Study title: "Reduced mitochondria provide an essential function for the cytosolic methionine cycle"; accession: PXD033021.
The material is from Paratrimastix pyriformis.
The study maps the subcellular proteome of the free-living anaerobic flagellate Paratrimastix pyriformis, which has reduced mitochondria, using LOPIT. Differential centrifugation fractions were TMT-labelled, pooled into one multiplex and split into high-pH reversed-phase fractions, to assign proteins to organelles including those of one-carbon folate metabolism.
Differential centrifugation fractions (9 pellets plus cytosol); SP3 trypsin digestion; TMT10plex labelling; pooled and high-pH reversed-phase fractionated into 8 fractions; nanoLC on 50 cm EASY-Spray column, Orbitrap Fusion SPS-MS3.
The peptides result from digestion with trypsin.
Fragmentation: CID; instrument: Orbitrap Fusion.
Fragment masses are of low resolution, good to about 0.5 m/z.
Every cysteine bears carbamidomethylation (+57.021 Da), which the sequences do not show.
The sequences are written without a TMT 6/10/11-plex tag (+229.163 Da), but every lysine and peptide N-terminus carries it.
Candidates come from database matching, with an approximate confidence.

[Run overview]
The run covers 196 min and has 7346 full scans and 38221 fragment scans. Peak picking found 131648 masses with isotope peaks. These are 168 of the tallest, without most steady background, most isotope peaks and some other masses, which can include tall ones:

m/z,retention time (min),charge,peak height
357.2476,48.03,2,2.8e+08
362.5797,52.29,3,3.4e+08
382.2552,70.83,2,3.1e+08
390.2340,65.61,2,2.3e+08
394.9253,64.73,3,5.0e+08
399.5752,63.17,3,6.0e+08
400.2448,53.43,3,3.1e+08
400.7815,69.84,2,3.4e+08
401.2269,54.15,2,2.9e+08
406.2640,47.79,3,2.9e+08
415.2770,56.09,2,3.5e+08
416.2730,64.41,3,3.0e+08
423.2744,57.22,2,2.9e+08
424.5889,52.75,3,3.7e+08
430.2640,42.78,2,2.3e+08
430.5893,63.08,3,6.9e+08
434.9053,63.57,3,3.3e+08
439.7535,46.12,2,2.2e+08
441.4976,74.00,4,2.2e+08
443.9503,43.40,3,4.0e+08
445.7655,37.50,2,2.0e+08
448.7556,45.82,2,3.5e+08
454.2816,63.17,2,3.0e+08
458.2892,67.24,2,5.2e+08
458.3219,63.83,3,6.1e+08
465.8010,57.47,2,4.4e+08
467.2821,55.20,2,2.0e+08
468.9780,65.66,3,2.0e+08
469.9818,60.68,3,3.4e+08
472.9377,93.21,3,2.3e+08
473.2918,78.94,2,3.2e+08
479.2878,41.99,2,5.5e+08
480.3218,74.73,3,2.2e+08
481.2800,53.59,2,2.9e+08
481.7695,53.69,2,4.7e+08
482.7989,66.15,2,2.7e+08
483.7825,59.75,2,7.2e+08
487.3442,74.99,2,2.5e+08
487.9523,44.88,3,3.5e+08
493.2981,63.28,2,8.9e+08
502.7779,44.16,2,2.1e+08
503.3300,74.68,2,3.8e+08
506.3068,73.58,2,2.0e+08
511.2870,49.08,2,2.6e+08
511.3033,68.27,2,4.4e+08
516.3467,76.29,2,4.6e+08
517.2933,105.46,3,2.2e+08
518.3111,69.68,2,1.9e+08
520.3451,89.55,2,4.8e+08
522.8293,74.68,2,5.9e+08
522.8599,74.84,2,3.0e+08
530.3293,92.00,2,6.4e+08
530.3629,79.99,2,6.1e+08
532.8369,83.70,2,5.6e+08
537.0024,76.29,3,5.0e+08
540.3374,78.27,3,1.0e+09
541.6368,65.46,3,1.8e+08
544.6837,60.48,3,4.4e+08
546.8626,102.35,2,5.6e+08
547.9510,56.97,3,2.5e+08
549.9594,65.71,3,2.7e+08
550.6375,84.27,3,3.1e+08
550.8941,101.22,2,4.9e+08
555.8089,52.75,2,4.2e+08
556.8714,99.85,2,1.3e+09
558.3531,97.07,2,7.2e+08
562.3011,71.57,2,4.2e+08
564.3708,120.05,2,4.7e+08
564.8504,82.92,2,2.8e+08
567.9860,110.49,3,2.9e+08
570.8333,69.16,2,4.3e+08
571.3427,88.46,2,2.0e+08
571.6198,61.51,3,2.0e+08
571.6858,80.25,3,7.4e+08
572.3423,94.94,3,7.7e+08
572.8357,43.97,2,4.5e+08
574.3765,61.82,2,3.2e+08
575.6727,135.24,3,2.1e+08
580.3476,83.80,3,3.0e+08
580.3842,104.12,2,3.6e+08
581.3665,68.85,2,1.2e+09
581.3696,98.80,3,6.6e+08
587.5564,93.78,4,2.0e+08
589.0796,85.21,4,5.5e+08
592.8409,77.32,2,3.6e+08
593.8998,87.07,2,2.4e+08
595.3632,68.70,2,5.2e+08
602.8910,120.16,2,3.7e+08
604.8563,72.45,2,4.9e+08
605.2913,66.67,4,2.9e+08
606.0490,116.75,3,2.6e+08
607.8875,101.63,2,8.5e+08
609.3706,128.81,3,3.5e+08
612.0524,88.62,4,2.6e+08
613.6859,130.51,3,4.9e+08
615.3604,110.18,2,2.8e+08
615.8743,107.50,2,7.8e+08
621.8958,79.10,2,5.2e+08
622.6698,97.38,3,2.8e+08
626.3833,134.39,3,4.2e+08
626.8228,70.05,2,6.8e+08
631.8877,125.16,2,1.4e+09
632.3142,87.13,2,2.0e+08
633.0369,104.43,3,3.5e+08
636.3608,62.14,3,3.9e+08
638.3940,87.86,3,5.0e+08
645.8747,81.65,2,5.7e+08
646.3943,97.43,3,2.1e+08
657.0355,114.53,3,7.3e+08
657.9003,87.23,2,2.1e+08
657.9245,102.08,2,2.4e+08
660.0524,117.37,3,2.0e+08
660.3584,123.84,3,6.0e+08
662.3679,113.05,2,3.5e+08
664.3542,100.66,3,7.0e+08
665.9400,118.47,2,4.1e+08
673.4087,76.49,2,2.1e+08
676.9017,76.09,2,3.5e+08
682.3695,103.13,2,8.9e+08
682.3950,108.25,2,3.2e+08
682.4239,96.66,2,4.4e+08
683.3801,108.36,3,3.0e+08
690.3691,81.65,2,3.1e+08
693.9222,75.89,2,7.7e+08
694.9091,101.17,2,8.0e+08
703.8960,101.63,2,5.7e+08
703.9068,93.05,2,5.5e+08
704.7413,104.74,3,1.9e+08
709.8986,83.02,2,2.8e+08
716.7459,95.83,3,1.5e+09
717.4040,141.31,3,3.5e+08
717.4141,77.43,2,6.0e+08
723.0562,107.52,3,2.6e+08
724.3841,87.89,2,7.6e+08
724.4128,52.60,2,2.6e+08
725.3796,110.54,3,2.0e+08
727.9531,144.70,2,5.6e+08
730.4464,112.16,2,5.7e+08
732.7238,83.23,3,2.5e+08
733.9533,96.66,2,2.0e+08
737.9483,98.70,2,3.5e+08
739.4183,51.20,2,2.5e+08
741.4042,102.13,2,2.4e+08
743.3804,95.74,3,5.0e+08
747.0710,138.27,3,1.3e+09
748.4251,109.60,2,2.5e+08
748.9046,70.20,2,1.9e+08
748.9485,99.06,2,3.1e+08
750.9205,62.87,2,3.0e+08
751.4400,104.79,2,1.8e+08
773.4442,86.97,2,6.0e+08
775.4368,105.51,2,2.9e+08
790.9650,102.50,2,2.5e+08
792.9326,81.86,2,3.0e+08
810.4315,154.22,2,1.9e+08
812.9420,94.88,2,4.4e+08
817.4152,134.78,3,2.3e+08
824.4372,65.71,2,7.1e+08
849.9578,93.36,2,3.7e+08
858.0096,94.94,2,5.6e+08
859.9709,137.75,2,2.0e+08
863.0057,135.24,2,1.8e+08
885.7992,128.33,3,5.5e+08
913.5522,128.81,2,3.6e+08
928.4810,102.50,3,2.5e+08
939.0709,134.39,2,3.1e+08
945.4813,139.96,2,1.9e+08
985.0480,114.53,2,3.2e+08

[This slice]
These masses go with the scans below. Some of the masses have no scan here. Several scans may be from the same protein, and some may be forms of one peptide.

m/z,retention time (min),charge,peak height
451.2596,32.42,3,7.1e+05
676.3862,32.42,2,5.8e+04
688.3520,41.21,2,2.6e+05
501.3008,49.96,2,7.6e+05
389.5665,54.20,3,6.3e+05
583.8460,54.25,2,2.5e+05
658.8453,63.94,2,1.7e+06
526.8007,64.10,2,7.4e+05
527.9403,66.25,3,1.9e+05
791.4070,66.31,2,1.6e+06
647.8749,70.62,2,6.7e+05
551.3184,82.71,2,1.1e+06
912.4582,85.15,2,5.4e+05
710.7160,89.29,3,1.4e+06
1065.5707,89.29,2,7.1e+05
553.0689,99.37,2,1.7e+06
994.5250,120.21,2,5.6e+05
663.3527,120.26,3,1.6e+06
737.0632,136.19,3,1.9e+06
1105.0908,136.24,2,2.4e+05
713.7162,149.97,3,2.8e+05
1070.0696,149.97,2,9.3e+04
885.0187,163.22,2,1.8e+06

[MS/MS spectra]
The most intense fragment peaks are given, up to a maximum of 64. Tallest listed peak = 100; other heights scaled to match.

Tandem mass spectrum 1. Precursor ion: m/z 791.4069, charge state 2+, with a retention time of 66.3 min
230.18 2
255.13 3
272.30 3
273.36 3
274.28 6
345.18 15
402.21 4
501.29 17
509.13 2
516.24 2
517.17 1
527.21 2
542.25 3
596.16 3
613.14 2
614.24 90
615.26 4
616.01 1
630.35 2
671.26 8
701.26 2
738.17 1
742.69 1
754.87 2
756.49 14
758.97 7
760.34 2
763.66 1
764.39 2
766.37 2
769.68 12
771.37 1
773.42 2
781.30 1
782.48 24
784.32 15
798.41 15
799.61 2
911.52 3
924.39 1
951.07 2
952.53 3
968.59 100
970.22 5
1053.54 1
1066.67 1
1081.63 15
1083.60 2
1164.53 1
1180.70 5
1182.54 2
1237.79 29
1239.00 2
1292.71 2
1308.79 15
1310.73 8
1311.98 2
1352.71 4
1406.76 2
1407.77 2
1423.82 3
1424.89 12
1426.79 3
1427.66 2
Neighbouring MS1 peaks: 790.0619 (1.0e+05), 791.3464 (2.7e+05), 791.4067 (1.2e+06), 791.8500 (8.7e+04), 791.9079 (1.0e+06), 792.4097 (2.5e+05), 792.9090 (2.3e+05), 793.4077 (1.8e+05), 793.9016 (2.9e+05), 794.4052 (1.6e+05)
What each peak is: {"272.30": "y2 +PR", "501.29": "y4 +TQ", "798.41": "y7 +PAE", "911.52": "y8 +L", "968.59": "y9 +G", "542.25": "y10²⁺ +D", "1180.70": "y11 +P", "1237.79": "y12 +G", "345.18": "b1 +D", "402.21": "b2 +G", "614.24": "b4 +PD", "671.26": "b5 +G", "784.32": "b6 +L", "952.53": "b8 +PA", "1081.63": "b9 +E", "1310.73": "b11 +TQ", "255.13": "y2-NH3", "596.16": "b4-H2O", "756.49": "a6", "782.48": "precursor-H2O²⁺", "615.26": "b4 iso1"}
Sequences that fit:
  DGPDGLPAETQPR (secure)
Source protein: WASH complex subunit CCDC53 (PAPYR_6348, A0ABQ8UI49)

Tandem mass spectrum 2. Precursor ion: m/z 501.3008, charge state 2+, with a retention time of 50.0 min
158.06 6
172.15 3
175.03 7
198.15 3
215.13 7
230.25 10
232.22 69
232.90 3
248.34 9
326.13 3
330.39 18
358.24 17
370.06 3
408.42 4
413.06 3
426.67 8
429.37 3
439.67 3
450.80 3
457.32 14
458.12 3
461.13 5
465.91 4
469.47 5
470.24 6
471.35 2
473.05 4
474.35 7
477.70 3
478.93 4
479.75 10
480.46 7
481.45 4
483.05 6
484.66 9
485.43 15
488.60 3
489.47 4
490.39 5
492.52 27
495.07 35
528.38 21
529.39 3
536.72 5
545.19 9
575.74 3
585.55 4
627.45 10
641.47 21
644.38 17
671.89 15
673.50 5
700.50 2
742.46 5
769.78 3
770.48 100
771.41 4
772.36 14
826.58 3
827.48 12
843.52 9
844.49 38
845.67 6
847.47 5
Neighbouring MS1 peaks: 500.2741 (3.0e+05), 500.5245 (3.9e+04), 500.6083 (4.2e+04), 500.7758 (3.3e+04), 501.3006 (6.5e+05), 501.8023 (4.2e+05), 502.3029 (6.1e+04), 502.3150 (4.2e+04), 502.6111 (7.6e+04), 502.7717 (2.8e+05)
What each peak is: {"232.22": "y2 +GR", "474.35": "y4 +LE", "545.19": "y5 +A", "644.38": "y6 +V", "358.24": "b1 +Q", "457.32": "b2 +V", "528.38": "b3 +A", "641.47": "b4 +L", "770.48": "b5 +E", "827.48": "b6 +G", "158.06": "y1-NH3", "215.13": "y2-NH3", "627.45": "y6-NH3", "330.39": "a1", "429.37": "a2", "742.46": "a5", "492.52": "precursor-H2O²⁺", "458.12": "b2 iso1", "529.39": "b3 iso1", "771.41": "b5 iso1"}
Sequences that fit:
  QVALEGR (secure)
Source protein: WASH complex subunit CCDC53 (PAPYR_6348, A0ABQ8UI49)

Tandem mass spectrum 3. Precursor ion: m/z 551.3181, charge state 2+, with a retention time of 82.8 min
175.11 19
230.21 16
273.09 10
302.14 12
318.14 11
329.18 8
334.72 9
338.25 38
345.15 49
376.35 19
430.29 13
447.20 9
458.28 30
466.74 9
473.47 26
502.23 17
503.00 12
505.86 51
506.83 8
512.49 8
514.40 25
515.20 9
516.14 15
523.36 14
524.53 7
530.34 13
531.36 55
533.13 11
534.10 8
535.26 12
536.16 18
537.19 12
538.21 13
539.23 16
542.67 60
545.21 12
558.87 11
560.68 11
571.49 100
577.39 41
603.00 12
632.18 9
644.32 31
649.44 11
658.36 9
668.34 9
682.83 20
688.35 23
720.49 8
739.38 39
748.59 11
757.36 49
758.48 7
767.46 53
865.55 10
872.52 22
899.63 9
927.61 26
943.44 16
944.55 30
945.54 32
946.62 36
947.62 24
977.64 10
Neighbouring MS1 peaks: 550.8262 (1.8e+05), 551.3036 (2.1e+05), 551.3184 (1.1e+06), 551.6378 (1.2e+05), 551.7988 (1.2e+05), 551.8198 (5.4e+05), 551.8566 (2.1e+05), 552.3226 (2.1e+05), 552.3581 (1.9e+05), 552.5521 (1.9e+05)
What each peak is: {"175.11": "y1 +R", "531.36": "y4 +PVC", "644.32": "y5 +L", "757.36": "y6 +I", "345.15": "b1 +D", "458.28": "b2 +I", "571.49": "b3 +L", "668.34": "b4 +P", "767.46": "b5 +V", "927.61": "b6 +C", "318.14": "y2-NH3", "430.29": "a2", "542.67": "precursor-H2O²⁺", "758.48": "y6 iso1"}
Sequences that fit:
  DILPVCR (secure)
Source protein: F-box domain-containing protein (PAPYR_5939, A0ABQ8UGK3)

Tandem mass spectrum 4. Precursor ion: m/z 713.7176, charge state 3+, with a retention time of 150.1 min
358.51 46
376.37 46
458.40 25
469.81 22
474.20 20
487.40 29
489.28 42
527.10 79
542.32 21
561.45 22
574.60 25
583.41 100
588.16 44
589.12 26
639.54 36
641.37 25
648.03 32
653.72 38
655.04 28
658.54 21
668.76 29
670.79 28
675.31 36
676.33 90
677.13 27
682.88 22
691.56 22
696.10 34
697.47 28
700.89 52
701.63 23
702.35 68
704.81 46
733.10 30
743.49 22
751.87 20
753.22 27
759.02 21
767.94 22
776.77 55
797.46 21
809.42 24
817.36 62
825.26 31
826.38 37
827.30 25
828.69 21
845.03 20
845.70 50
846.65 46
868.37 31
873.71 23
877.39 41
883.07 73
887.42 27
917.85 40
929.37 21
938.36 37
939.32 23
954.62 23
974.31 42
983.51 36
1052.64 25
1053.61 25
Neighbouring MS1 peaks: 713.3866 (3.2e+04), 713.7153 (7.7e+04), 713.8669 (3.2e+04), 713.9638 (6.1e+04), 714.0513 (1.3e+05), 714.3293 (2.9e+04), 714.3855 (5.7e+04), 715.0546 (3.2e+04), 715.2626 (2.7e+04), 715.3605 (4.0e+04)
What each peak is: {"474.20": "y4", "588.16": "y5 +N", "675.31": "y6 +S", "974.31": "y9 +EGL", "825.26": "b5", "938.36": "b6 +I", "583.41": "b8²⁺ +NL", "648.03": "b9²⁺ +E", "676.33": "b10²⁺ +G", "733.10": "b11²⁺ +L", "776.77": "b12²⁺ +S", "877.39": "b14²⁺ +NS", "983.51": "b16²⁺ +VL", "939.32": "b6 iso1"}
Sequences that fit:
  TFMTDINLEGLSNSVLR (probable)
Source protein: Conserved oligomeric Golgi complex subunit 4 (PAPYR_4903, A0ABQ8UP54)

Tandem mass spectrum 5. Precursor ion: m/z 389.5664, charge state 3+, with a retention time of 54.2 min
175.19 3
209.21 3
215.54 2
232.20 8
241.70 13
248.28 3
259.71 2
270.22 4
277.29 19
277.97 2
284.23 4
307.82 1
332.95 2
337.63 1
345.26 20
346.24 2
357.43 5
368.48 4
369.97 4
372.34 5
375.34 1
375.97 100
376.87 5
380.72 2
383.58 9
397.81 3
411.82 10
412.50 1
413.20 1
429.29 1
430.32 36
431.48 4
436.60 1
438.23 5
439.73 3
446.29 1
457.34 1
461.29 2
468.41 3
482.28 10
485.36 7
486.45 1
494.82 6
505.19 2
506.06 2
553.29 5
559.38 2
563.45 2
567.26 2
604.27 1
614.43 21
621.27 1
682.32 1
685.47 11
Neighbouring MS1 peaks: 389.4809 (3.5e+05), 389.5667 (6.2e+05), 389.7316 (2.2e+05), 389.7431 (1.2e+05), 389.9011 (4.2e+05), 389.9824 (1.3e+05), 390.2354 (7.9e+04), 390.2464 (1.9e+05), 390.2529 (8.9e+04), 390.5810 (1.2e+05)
What each peak is: {"175.19": "y1 +R", "232.20": "y2 +G", "345.26": "y3 +L", "482.28": "y4 +H", "241.70": "y4²⁺", "553.29": "y5 +A", "277.29": "y5²⁺", "372.34": "b2 +AA", "485.36": "b3 +L", "614.43": "b4 +E", "685.47": "b5 +A", "411.82": "b6²⁺ +H", "383.58": "precursor-H2O³⁺", "486.45": "b3 iso1"}
Sequences that fit:
  AALEAHLGR (secure)
Source protein: WASH complex subunit CCDC53 (PAPYR_6348, A0ABQ8UI49)

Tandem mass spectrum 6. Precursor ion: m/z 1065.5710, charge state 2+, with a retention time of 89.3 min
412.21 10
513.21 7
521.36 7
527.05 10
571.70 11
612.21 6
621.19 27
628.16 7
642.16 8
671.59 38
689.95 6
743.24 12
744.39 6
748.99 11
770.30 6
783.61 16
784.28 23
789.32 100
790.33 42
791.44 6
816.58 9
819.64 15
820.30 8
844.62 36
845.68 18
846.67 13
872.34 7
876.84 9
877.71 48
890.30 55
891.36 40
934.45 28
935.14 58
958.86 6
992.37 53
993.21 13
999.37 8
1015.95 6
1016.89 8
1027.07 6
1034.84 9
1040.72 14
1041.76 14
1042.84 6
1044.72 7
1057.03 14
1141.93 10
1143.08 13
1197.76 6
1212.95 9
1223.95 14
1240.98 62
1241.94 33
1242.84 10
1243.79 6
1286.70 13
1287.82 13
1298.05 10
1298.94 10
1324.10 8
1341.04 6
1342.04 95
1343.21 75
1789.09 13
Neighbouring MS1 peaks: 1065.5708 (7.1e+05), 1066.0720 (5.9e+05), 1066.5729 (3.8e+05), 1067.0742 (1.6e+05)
What each peak is: {"789.32": "y8", "890.30": "y9 +T", "1286.70": "y13", "844.62": "b4", "1040.72": "b6 +PV", "1141.93": "b7 +T", "1240.98": "b8 +V", "621.19": "b8²⁺", "1342.04": "b9 +T", "671.59": "b9²⁺", "784.28": "b12²⁺ +PGA", "819.64": "b13²⁺ +A", "992.37": "b16²⁺ +DDD", "872.34": "y9-H2O", "412.21": "b2-H2O", "816.58": "a4", "790.33": "y8 iso1", "845.68": "b4 iso1", "1241.94": "b8 iso1", "1343.21": "b9 iso1"}
Sequences that fit:
  ISGKPVTVTPGAADDDE (probable)
Source protein: WASH complex subunit CCDC53 (PAPYR_6348, A0ABQ8UI49)

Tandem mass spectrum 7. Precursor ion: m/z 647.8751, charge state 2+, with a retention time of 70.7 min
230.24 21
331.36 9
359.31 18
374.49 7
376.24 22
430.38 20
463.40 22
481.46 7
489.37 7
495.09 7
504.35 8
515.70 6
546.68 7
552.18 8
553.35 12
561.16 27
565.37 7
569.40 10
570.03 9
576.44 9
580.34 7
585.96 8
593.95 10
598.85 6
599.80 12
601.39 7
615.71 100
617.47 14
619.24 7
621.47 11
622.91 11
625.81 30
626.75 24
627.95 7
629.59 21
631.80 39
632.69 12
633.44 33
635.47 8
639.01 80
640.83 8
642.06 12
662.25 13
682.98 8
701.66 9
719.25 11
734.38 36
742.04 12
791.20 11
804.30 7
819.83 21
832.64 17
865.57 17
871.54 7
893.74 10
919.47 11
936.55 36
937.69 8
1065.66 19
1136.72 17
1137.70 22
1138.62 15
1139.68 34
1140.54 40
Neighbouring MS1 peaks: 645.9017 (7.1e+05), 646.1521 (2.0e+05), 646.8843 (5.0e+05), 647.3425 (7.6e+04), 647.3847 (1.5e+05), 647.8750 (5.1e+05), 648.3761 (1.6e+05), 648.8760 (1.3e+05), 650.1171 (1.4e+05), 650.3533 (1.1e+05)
What each peak is: {"376.24": "y1 +K", "463.40": "y2 +S", "576.44": "y3 +I", "633.44": "y4 +G", "734.38": "y5 +T", "865.57": "y6 +M", "936.55": "y7 +A", "359.31": "b1 +E", "430.38": "b2 +A", "561.16": "b3 +M", "662.25": "b4 +T", "719.25": "b5 +G", "832.64": "b6 +I", "919.47": "b7 +S", "331.36": "a1", "639.01": "precursor-H2O²⁺", "937.69": "y7 iso1"}
Sequences that fit:
  EAMTGISK (secure)
Source protein: Conserved oligomeric Golgi complex subunit 4 (PAPYR_4903, A0ABQ8UP54)

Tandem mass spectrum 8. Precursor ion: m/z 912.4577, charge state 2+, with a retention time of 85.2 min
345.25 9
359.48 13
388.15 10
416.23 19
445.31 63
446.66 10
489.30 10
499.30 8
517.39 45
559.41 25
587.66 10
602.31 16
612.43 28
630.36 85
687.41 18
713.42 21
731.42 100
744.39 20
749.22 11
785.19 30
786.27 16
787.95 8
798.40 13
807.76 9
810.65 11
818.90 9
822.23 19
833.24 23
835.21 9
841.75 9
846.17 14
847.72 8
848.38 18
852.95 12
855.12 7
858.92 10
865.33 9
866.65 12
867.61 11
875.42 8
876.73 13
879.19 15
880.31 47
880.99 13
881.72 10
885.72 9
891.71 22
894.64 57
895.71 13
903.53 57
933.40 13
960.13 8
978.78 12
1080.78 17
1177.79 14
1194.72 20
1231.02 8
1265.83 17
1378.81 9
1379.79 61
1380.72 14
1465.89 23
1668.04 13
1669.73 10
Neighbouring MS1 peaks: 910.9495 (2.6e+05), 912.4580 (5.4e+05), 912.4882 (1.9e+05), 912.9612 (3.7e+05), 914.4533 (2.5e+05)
What each peak is: {"388.15": "y4", "445.31": "y5 +G", "933.40": "y10", "1080.78": "y11 +F", "1194.72": "y12 +N", "1265.83": "y13 +A", "1378.81": "y14 +L", "1465.89": "y15 +S", "359.48": "b1 +E", "559.41": "b3 +SL", "630.36": "b4 +A", "744.39": "b5 +N", "891.71": "b6 +F", "978.78": "b7 +S", "1177.79": "b9 +QA", "1379.79": "b11 +SD", "612.43": "b4-H2O", "903.53": "precursor-H2O²⁺", "1380.72": "b11 iso1"}
Sequences that fit:
  ESLANFSQASDGVGGR (secure)
Source protein: Beta-catenin-interacting ICAT domain-containing protein (PAPYR_5628, A0ABQ8UHH8)

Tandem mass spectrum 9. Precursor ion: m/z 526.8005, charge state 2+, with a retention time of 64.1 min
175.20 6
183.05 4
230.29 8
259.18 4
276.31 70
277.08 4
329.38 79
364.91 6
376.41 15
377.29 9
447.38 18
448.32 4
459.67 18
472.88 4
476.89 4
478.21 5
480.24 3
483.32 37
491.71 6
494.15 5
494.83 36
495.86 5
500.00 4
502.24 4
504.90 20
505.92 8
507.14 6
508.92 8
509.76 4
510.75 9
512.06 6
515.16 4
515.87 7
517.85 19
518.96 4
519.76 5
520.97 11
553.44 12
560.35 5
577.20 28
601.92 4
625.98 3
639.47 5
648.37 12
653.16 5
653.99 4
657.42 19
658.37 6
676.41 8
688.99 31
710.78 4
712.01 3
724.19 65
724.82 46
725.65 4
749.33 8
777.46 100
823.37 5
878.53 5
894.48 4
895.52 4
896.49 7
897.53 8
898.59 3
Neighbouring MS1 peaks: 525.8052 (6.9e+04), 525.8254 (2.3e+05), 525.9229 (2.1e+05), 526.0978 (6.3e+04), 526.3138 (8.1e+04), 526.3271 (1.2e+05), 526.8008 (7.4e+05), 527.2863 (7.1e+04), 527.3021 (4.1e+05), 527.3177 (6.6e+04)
What each peak is: {"175.20": "y1 +R", "276.31": "y2 +T", "676.41": "y6", "478.21": "b2 +FT", "577.20": "b3 +V", "648.37": "b4 +A", "777.46": "b5 +E", "878.53": "b6 +T", "259.18": "y2-NH3", "517.85": "precursor-H2O²⁺"}
Sequences that fit:
  FTVAETR (favoured)
Source protein: Aminopeptidase M1 (PAPYR_6643, A0ABQ8UEW3), if the peptide is right

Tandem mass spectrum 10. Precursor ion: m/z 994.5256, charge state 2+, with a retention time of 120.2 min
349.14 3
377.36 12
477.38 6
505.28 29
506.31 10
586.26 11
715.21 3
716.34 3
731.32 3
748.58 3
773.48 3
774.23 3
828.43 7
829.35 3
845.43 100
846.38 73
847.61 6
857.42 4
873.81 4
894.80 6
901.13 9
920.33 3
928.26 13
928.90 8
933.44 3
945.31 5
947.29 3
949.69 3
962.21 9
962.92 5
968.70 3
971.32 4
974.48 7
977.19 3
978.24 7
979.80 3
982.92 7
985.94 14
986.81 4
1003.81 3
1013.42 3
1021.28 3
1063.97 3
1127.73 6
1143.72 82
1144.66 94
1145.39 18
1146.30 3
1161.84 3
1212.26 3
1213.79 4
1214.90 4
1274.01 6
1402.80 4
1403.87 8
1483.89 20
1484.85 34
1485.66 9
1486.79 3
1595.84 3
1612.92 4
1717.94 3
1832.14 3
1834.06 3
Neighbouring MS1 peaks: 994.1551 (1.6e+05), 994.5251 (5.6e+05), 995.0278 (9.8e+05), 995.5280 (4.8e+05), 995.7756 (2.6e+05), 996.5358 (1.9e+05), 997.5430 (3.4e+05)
What each peak is: {"586.26": "y5", "715.21": "y6 +E", "1143.72": "y10", "1483.89": "y13 +PQD", "377.36": "b1 +F", "505.28": "b2 +Q", "845.43": "b5 +PQD", "1013.42": "b7 +PA", "1402.80": "b10 +FLE", "349.14": "a1", "477.38": "a2", "506.31": "b2 iso1"}
Sequences that fit:
  FQPQDPAFLEISNPR (secure)
Source protein: Ubiquitin fusion degradation protein 1 (PAPYR_2123, A0ABQ8UQW0)

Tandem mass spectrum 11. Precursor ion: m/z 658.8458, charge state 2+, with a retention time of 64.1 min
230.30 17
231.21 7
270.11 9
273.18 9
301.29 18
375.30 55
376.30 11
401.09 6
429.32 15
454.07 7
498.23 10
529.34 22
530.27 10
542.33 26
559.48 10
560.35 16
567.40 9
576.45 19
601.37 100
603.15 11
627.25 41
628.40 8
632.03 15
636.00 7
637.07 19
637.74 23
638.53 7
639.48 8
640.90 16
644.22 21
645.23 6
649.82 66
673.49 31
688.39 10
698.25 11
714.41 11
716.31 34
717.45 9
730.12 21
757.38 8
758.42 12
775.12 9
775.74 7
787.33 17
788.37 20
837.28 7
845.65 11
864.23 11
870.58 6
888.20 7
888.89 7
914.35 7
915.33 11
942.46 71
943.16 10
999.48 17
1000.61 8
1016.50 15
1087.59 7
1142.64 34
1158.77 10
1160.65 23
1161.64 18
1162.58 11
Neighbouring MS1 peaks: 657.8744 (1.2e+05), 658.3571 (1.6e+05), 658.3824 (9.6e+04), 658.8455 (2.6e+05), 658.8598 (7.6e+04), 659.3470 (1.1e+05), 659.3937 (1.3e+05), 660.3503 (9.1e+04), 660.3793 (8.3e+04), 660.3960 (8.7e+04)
What each peak is: {"375.30": "y3 +AER", "644.22": "y6 +GPD", "775.12": "y7 +M", "1016.50": "y9 +QL", "301.29": "b1 +A", "429.32": "b2 +Q", "542.33": "b3 +L", "673.49": "b4 +M", "942.46": "b7 +GPD", "1142.64": "b9 +AE", "627.25": "y6-NH3", "757.38": "y7-H2O", "758.42": "y7-NH3", "870.58": "y8-H2O", "999.48": "y9-NH3", "273.18": "a1", "649.82": "precursor-H2O²⁺", "376.30": "y3 iso1", "628.40": "y6-NH3 iso1", "645.23": "y6 iso1", "1000.61": "y9-NH3 iso1"}
Sequences that fit:
  AQLMGPDAER (secure)
Source protein: F-box domain-containing protein (PAPYR_5939, A0ABQ8UGK3)

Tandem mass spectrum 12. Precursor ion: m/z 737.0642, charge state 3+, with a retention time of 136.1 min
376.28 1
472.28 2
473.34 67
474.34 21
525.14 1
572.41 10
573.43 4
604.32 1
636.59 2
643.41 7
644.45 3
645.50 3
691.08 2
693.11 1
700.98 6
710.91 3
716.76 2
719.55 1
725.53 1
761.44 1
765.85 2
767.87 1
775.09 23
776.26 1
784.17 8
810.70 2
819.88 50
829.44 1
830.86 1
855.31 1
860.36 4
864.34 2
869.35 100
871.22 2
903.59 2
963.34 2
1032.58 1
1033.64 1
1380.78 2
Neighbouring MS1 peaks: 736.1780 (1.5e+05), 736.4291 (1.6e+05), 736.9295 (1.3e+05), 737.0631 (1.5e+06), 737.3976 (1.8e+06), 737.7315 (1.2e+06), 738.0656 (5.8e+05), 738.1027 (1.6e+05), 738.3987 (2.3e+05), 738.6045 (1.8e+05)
What each peak is: {"473.34": "y2 +PK", "572.41": "y3 +V", "1032.58": "b7", "784.17": "b11²⁺", "819.88": "b12²⁺ +A", "869.35": "b13²⁺ +V", "765.85": "y11-H2O²⁺", "775.09": "y11²⁺ or b11-H2O²⁺", "474.34": "y2 iso1", "573.43": "y3 iso1", "1033.64": "b7 iso1"}
Sequences that fit:
  NLFGIEESCTWAVPK (secure)
Source protein: Cathepsin Z (PAPYR_4217, A0ABQ8UMX5)

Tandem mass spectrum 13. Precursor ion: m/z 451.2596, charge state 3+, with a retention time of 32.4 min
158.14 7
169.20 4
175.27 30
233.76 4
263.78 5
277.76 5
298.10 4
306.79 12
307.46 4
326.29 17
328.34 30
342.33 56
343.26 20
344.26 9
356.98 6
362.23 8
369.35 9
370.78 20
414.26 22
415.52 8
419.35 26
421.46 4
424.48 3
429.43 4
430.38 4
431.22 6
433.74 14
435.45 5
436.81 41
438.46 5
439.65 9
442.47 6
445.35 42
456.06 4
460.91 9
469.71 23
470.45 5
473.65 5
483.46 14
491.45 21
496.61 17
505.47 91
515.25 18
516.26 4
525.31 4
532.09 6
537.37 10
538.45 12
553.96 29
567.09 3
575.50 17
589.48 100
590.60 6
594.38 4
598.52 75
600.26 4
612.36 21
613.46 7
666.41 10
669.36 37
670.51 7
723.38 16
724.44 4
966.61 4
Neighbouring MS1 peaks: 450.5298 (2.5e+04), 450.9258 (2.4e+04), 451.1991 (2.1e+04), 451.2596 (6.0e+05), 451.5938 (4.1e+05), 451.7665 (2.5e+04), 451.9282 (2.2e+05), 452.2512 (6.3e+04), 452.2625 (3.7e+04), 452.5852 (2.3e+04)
What each peak is: {"175.27": "y1 +R", "343.26": "y3 +PA", "414.26": "y4 +A", "515.25": "y5 +T", "612.36": "y6 +P", "306.79": "y6²⁺", "669.36": "y7 +G", "435.45": "y9²⁺ +AE", "966.61": "y10 +P", "277.76": "b3²⁺ +RPA", "342.33": "b4²⁺ +E", "370.78": "b5²⁺ +G", "419.35": "b6²⁺ +P", "469.71": "b7²⁺ +T", "505.47": "b8²⁺ +A", "553.96": "b9²⁺ +P", "589.48": "b10²⁺ +A", "158.14": "y1-NH3", "594.38": "y6-H2O", "537.37": "b3-NH3", "666.41": "b4-NH3", "723.38": "b5-NH3", "460.91": "b7-H2O²⁺", "326.29": "y7-H2O²⁺ or y3-NH3", "445.35": "precursor-H2O³⁺", "516.26": "y5 iso1", "613.46": "y6 iso1", "670.51": "y7 iso1", "724.44": "b5-NH3 iso1"}
Sequences that fit:
  RPAEGPTAPAR (secure)
Source protein: Ubiquitin fusion degradation protein 1 (PAPYR_2123, A0ABQ8UQW0)

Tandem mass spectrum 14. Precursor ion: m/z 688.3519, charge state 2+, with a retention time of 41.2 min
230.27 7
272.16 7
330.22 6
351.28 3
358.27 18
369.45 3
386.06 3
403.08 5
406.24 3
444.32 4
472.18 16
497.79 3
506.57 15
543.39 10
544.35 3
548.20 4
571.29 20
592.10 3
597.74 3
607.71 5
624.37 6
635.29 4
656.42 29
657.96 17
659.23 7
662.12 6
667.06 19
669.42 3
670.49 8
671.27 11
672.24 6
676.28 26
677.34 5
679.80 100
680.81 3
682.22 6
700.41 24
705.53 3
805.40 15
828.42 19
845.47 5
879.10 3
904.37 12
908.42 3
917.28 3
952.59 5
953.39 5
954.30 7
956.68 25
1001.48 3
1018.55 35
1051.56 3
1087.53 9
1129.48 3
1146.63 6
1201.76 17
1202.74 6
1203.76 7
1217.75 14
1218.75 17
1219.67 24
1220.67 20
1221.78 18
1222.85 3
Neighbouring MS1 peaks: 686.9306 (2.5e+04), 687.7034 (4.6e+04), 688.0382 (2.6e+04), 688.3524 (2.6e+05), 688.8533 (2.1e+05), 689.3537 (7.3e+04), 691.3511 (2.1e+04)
What each peak is: {"548.20": "y4", "676.28": "y5 +Q", "805.40": "y6 +E", "904.37": "y7 +V", "1018.55": "y8 +N", "358.27": "b1 +Q", "472.18": "b2 +N", "571.29": "b3 +V", "700.41": "b4 +E", "828.42": "b5 +Q", "956.68": "b6 +Q", "1087.53": "b7 +M", "1201.76": "b8 +N", "272.16": "y2-NH3", "659.23": "y5-NH3", "1001.48": "y8-NH3", "330.22": "a1", "444.32": "a2", "543.39": "a3", "679.80": "precursor-H2O²⁺", "677.34": "y5 iso1", "1202.74": "b8 iso1"}
Sequences that fit:
  QNVEQQMNR (secure)
Source protein: Beta-catenin-interacting ICAT domain-containing protein (PAPYR_5628, A0ABQ8UHH8)

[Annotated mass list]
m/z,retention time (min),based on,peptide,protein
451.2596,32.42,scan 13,RPAEGPTAPAR,Ubiquitin fusion degradation protein 1 (A0ABQ8UQW0)
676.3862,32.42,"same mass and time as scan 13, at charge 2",RPAEGPTAPAR,Ubiquitin fusion degradation protein 1 (A0ABQ8UQW0)
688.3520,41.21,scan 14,QNVEQQMNR,Beta-catenin-interacting ICAT domain-containing protein (A0ABQ8UHH8)
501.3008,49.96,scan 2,QVALEGR,WASH complex subunit CCDC53 (A0ABQ8UI49)
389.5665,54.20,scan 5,AALEAHLGR,WASH complex subunit CCDC53 (A0ABQ8UI49)
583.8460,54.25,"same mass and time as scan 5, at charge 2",AALEAHLGR,WASH complex subunit CCDC53 (A0ABQ8UI49)
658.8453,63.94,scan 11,AQLMGPDAER,F-box domain-containing protein (A0ABQ8UGK3)
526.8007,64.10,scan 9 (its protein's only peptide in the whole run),FTVAETR (uncertain),"Aminopeptidase M1 (A0ABQ8UEW3), if the peptide is right (rests on one peptide)"
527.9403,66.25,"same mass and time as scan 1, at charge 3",DGPDGLPAETQPR,WASH complex subunit CCDC53 (A0ABQ8UI49)
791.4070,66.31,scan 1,DGPDGLPAETQPR,WASH complex subunit CCDC53 (A0ABQ8UI49)
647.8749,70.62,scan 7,EAMTGISK,Conserved oligomeric Golgi complex subunit 4 (A0ABQ8UP54)
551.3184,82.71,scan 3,DILPVCR,F-box domain-containing protein (A0ABQ8UGK3)
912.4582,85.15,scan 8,ESLANFSQASDGVGGR,Beta-catenin-interacting ICAT domain-containing protein (A0ABQ8UHH8)
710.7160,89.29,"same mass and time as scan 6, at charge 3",ISGKPVTVTPGAADDDE,WASH complex subunit CCDC53 (A0ABQ8UI49)
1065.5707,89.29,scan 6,ISGKPVTVTPGAADDDE,WASH complex subunit CCDC53 (A0ABQ8UI49)
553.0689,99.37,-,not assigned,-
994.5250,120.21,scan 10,FQPQDPAFLEISNPR,Ubiquitin fusion degradation protein 1 (A0ABQ8UQW0)
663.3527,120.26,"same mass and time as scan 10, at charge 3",FQPQDPAFLEISNPR,Ubiquitin fusion degradation protein 1 (A0ABQ8UQW0)
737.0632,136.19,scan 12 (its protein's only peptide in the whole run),NLFGIEESCTWAVPK,Cathepsin Z (A0ABQ8UMX5) (rests on one peptide)
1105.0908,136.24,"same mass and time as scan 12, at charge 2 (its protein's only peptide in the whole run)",NLFGIEESCTWAVPK,Cathepsin Z (A0ABQ8UMX5) (rests on one peptide)
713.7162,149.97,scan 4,TFMTDINLEGLSNSVLR,Conserved oligomeric Golgi complex subunit 4 (A0ABQ8UP54)
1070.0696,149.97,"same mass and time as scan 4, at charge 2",TFMTDINLEGLSNSVLR,Conserved oligomeric Golgi complex subunit 4 (A0ABQ8UP54)
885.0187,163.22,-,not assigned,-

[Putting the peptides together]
- Scans 1, 2, 5 and 6: 4 peptides of WASH complex subunit CCDC53 (PAPYR_6348, A0ABQ8UI49). These scans cover residues 228-240, 474-480, 626-634 and 1867-1883 of its 1883 residues.
- Scans 3 and 11: 2 peptides of F-box domain-containing protein (PAPYR_5939, A0ABQ8UGK3). These scans cover residues 35-41 and 108-117 of its 304 residues.
- Scans 4 and 7: 2 peptides of Conserved oligomeric Golgi complex subunit 4 (PAPYR_4903, A0ABQ8UP54). These scans cover residues 2969-2985 and 3273-3280 of its 3551 residues.
- Scans 8 and 14: 2 peptides of Beta-catenin-interacting ICAT domain-containing protein (PAPYR_5628, A0ABQ8UHH8). These scans cover residues 9-17 and 154-169 of its 183 residues.
- Scans 10 and 13: 2 peptides of Ubiquitin fusion degradation protein 1 (PAPYR_2123, A0ABQ8UQW0). These scans cover residues 160-174 and 395-405 of its 429 residues.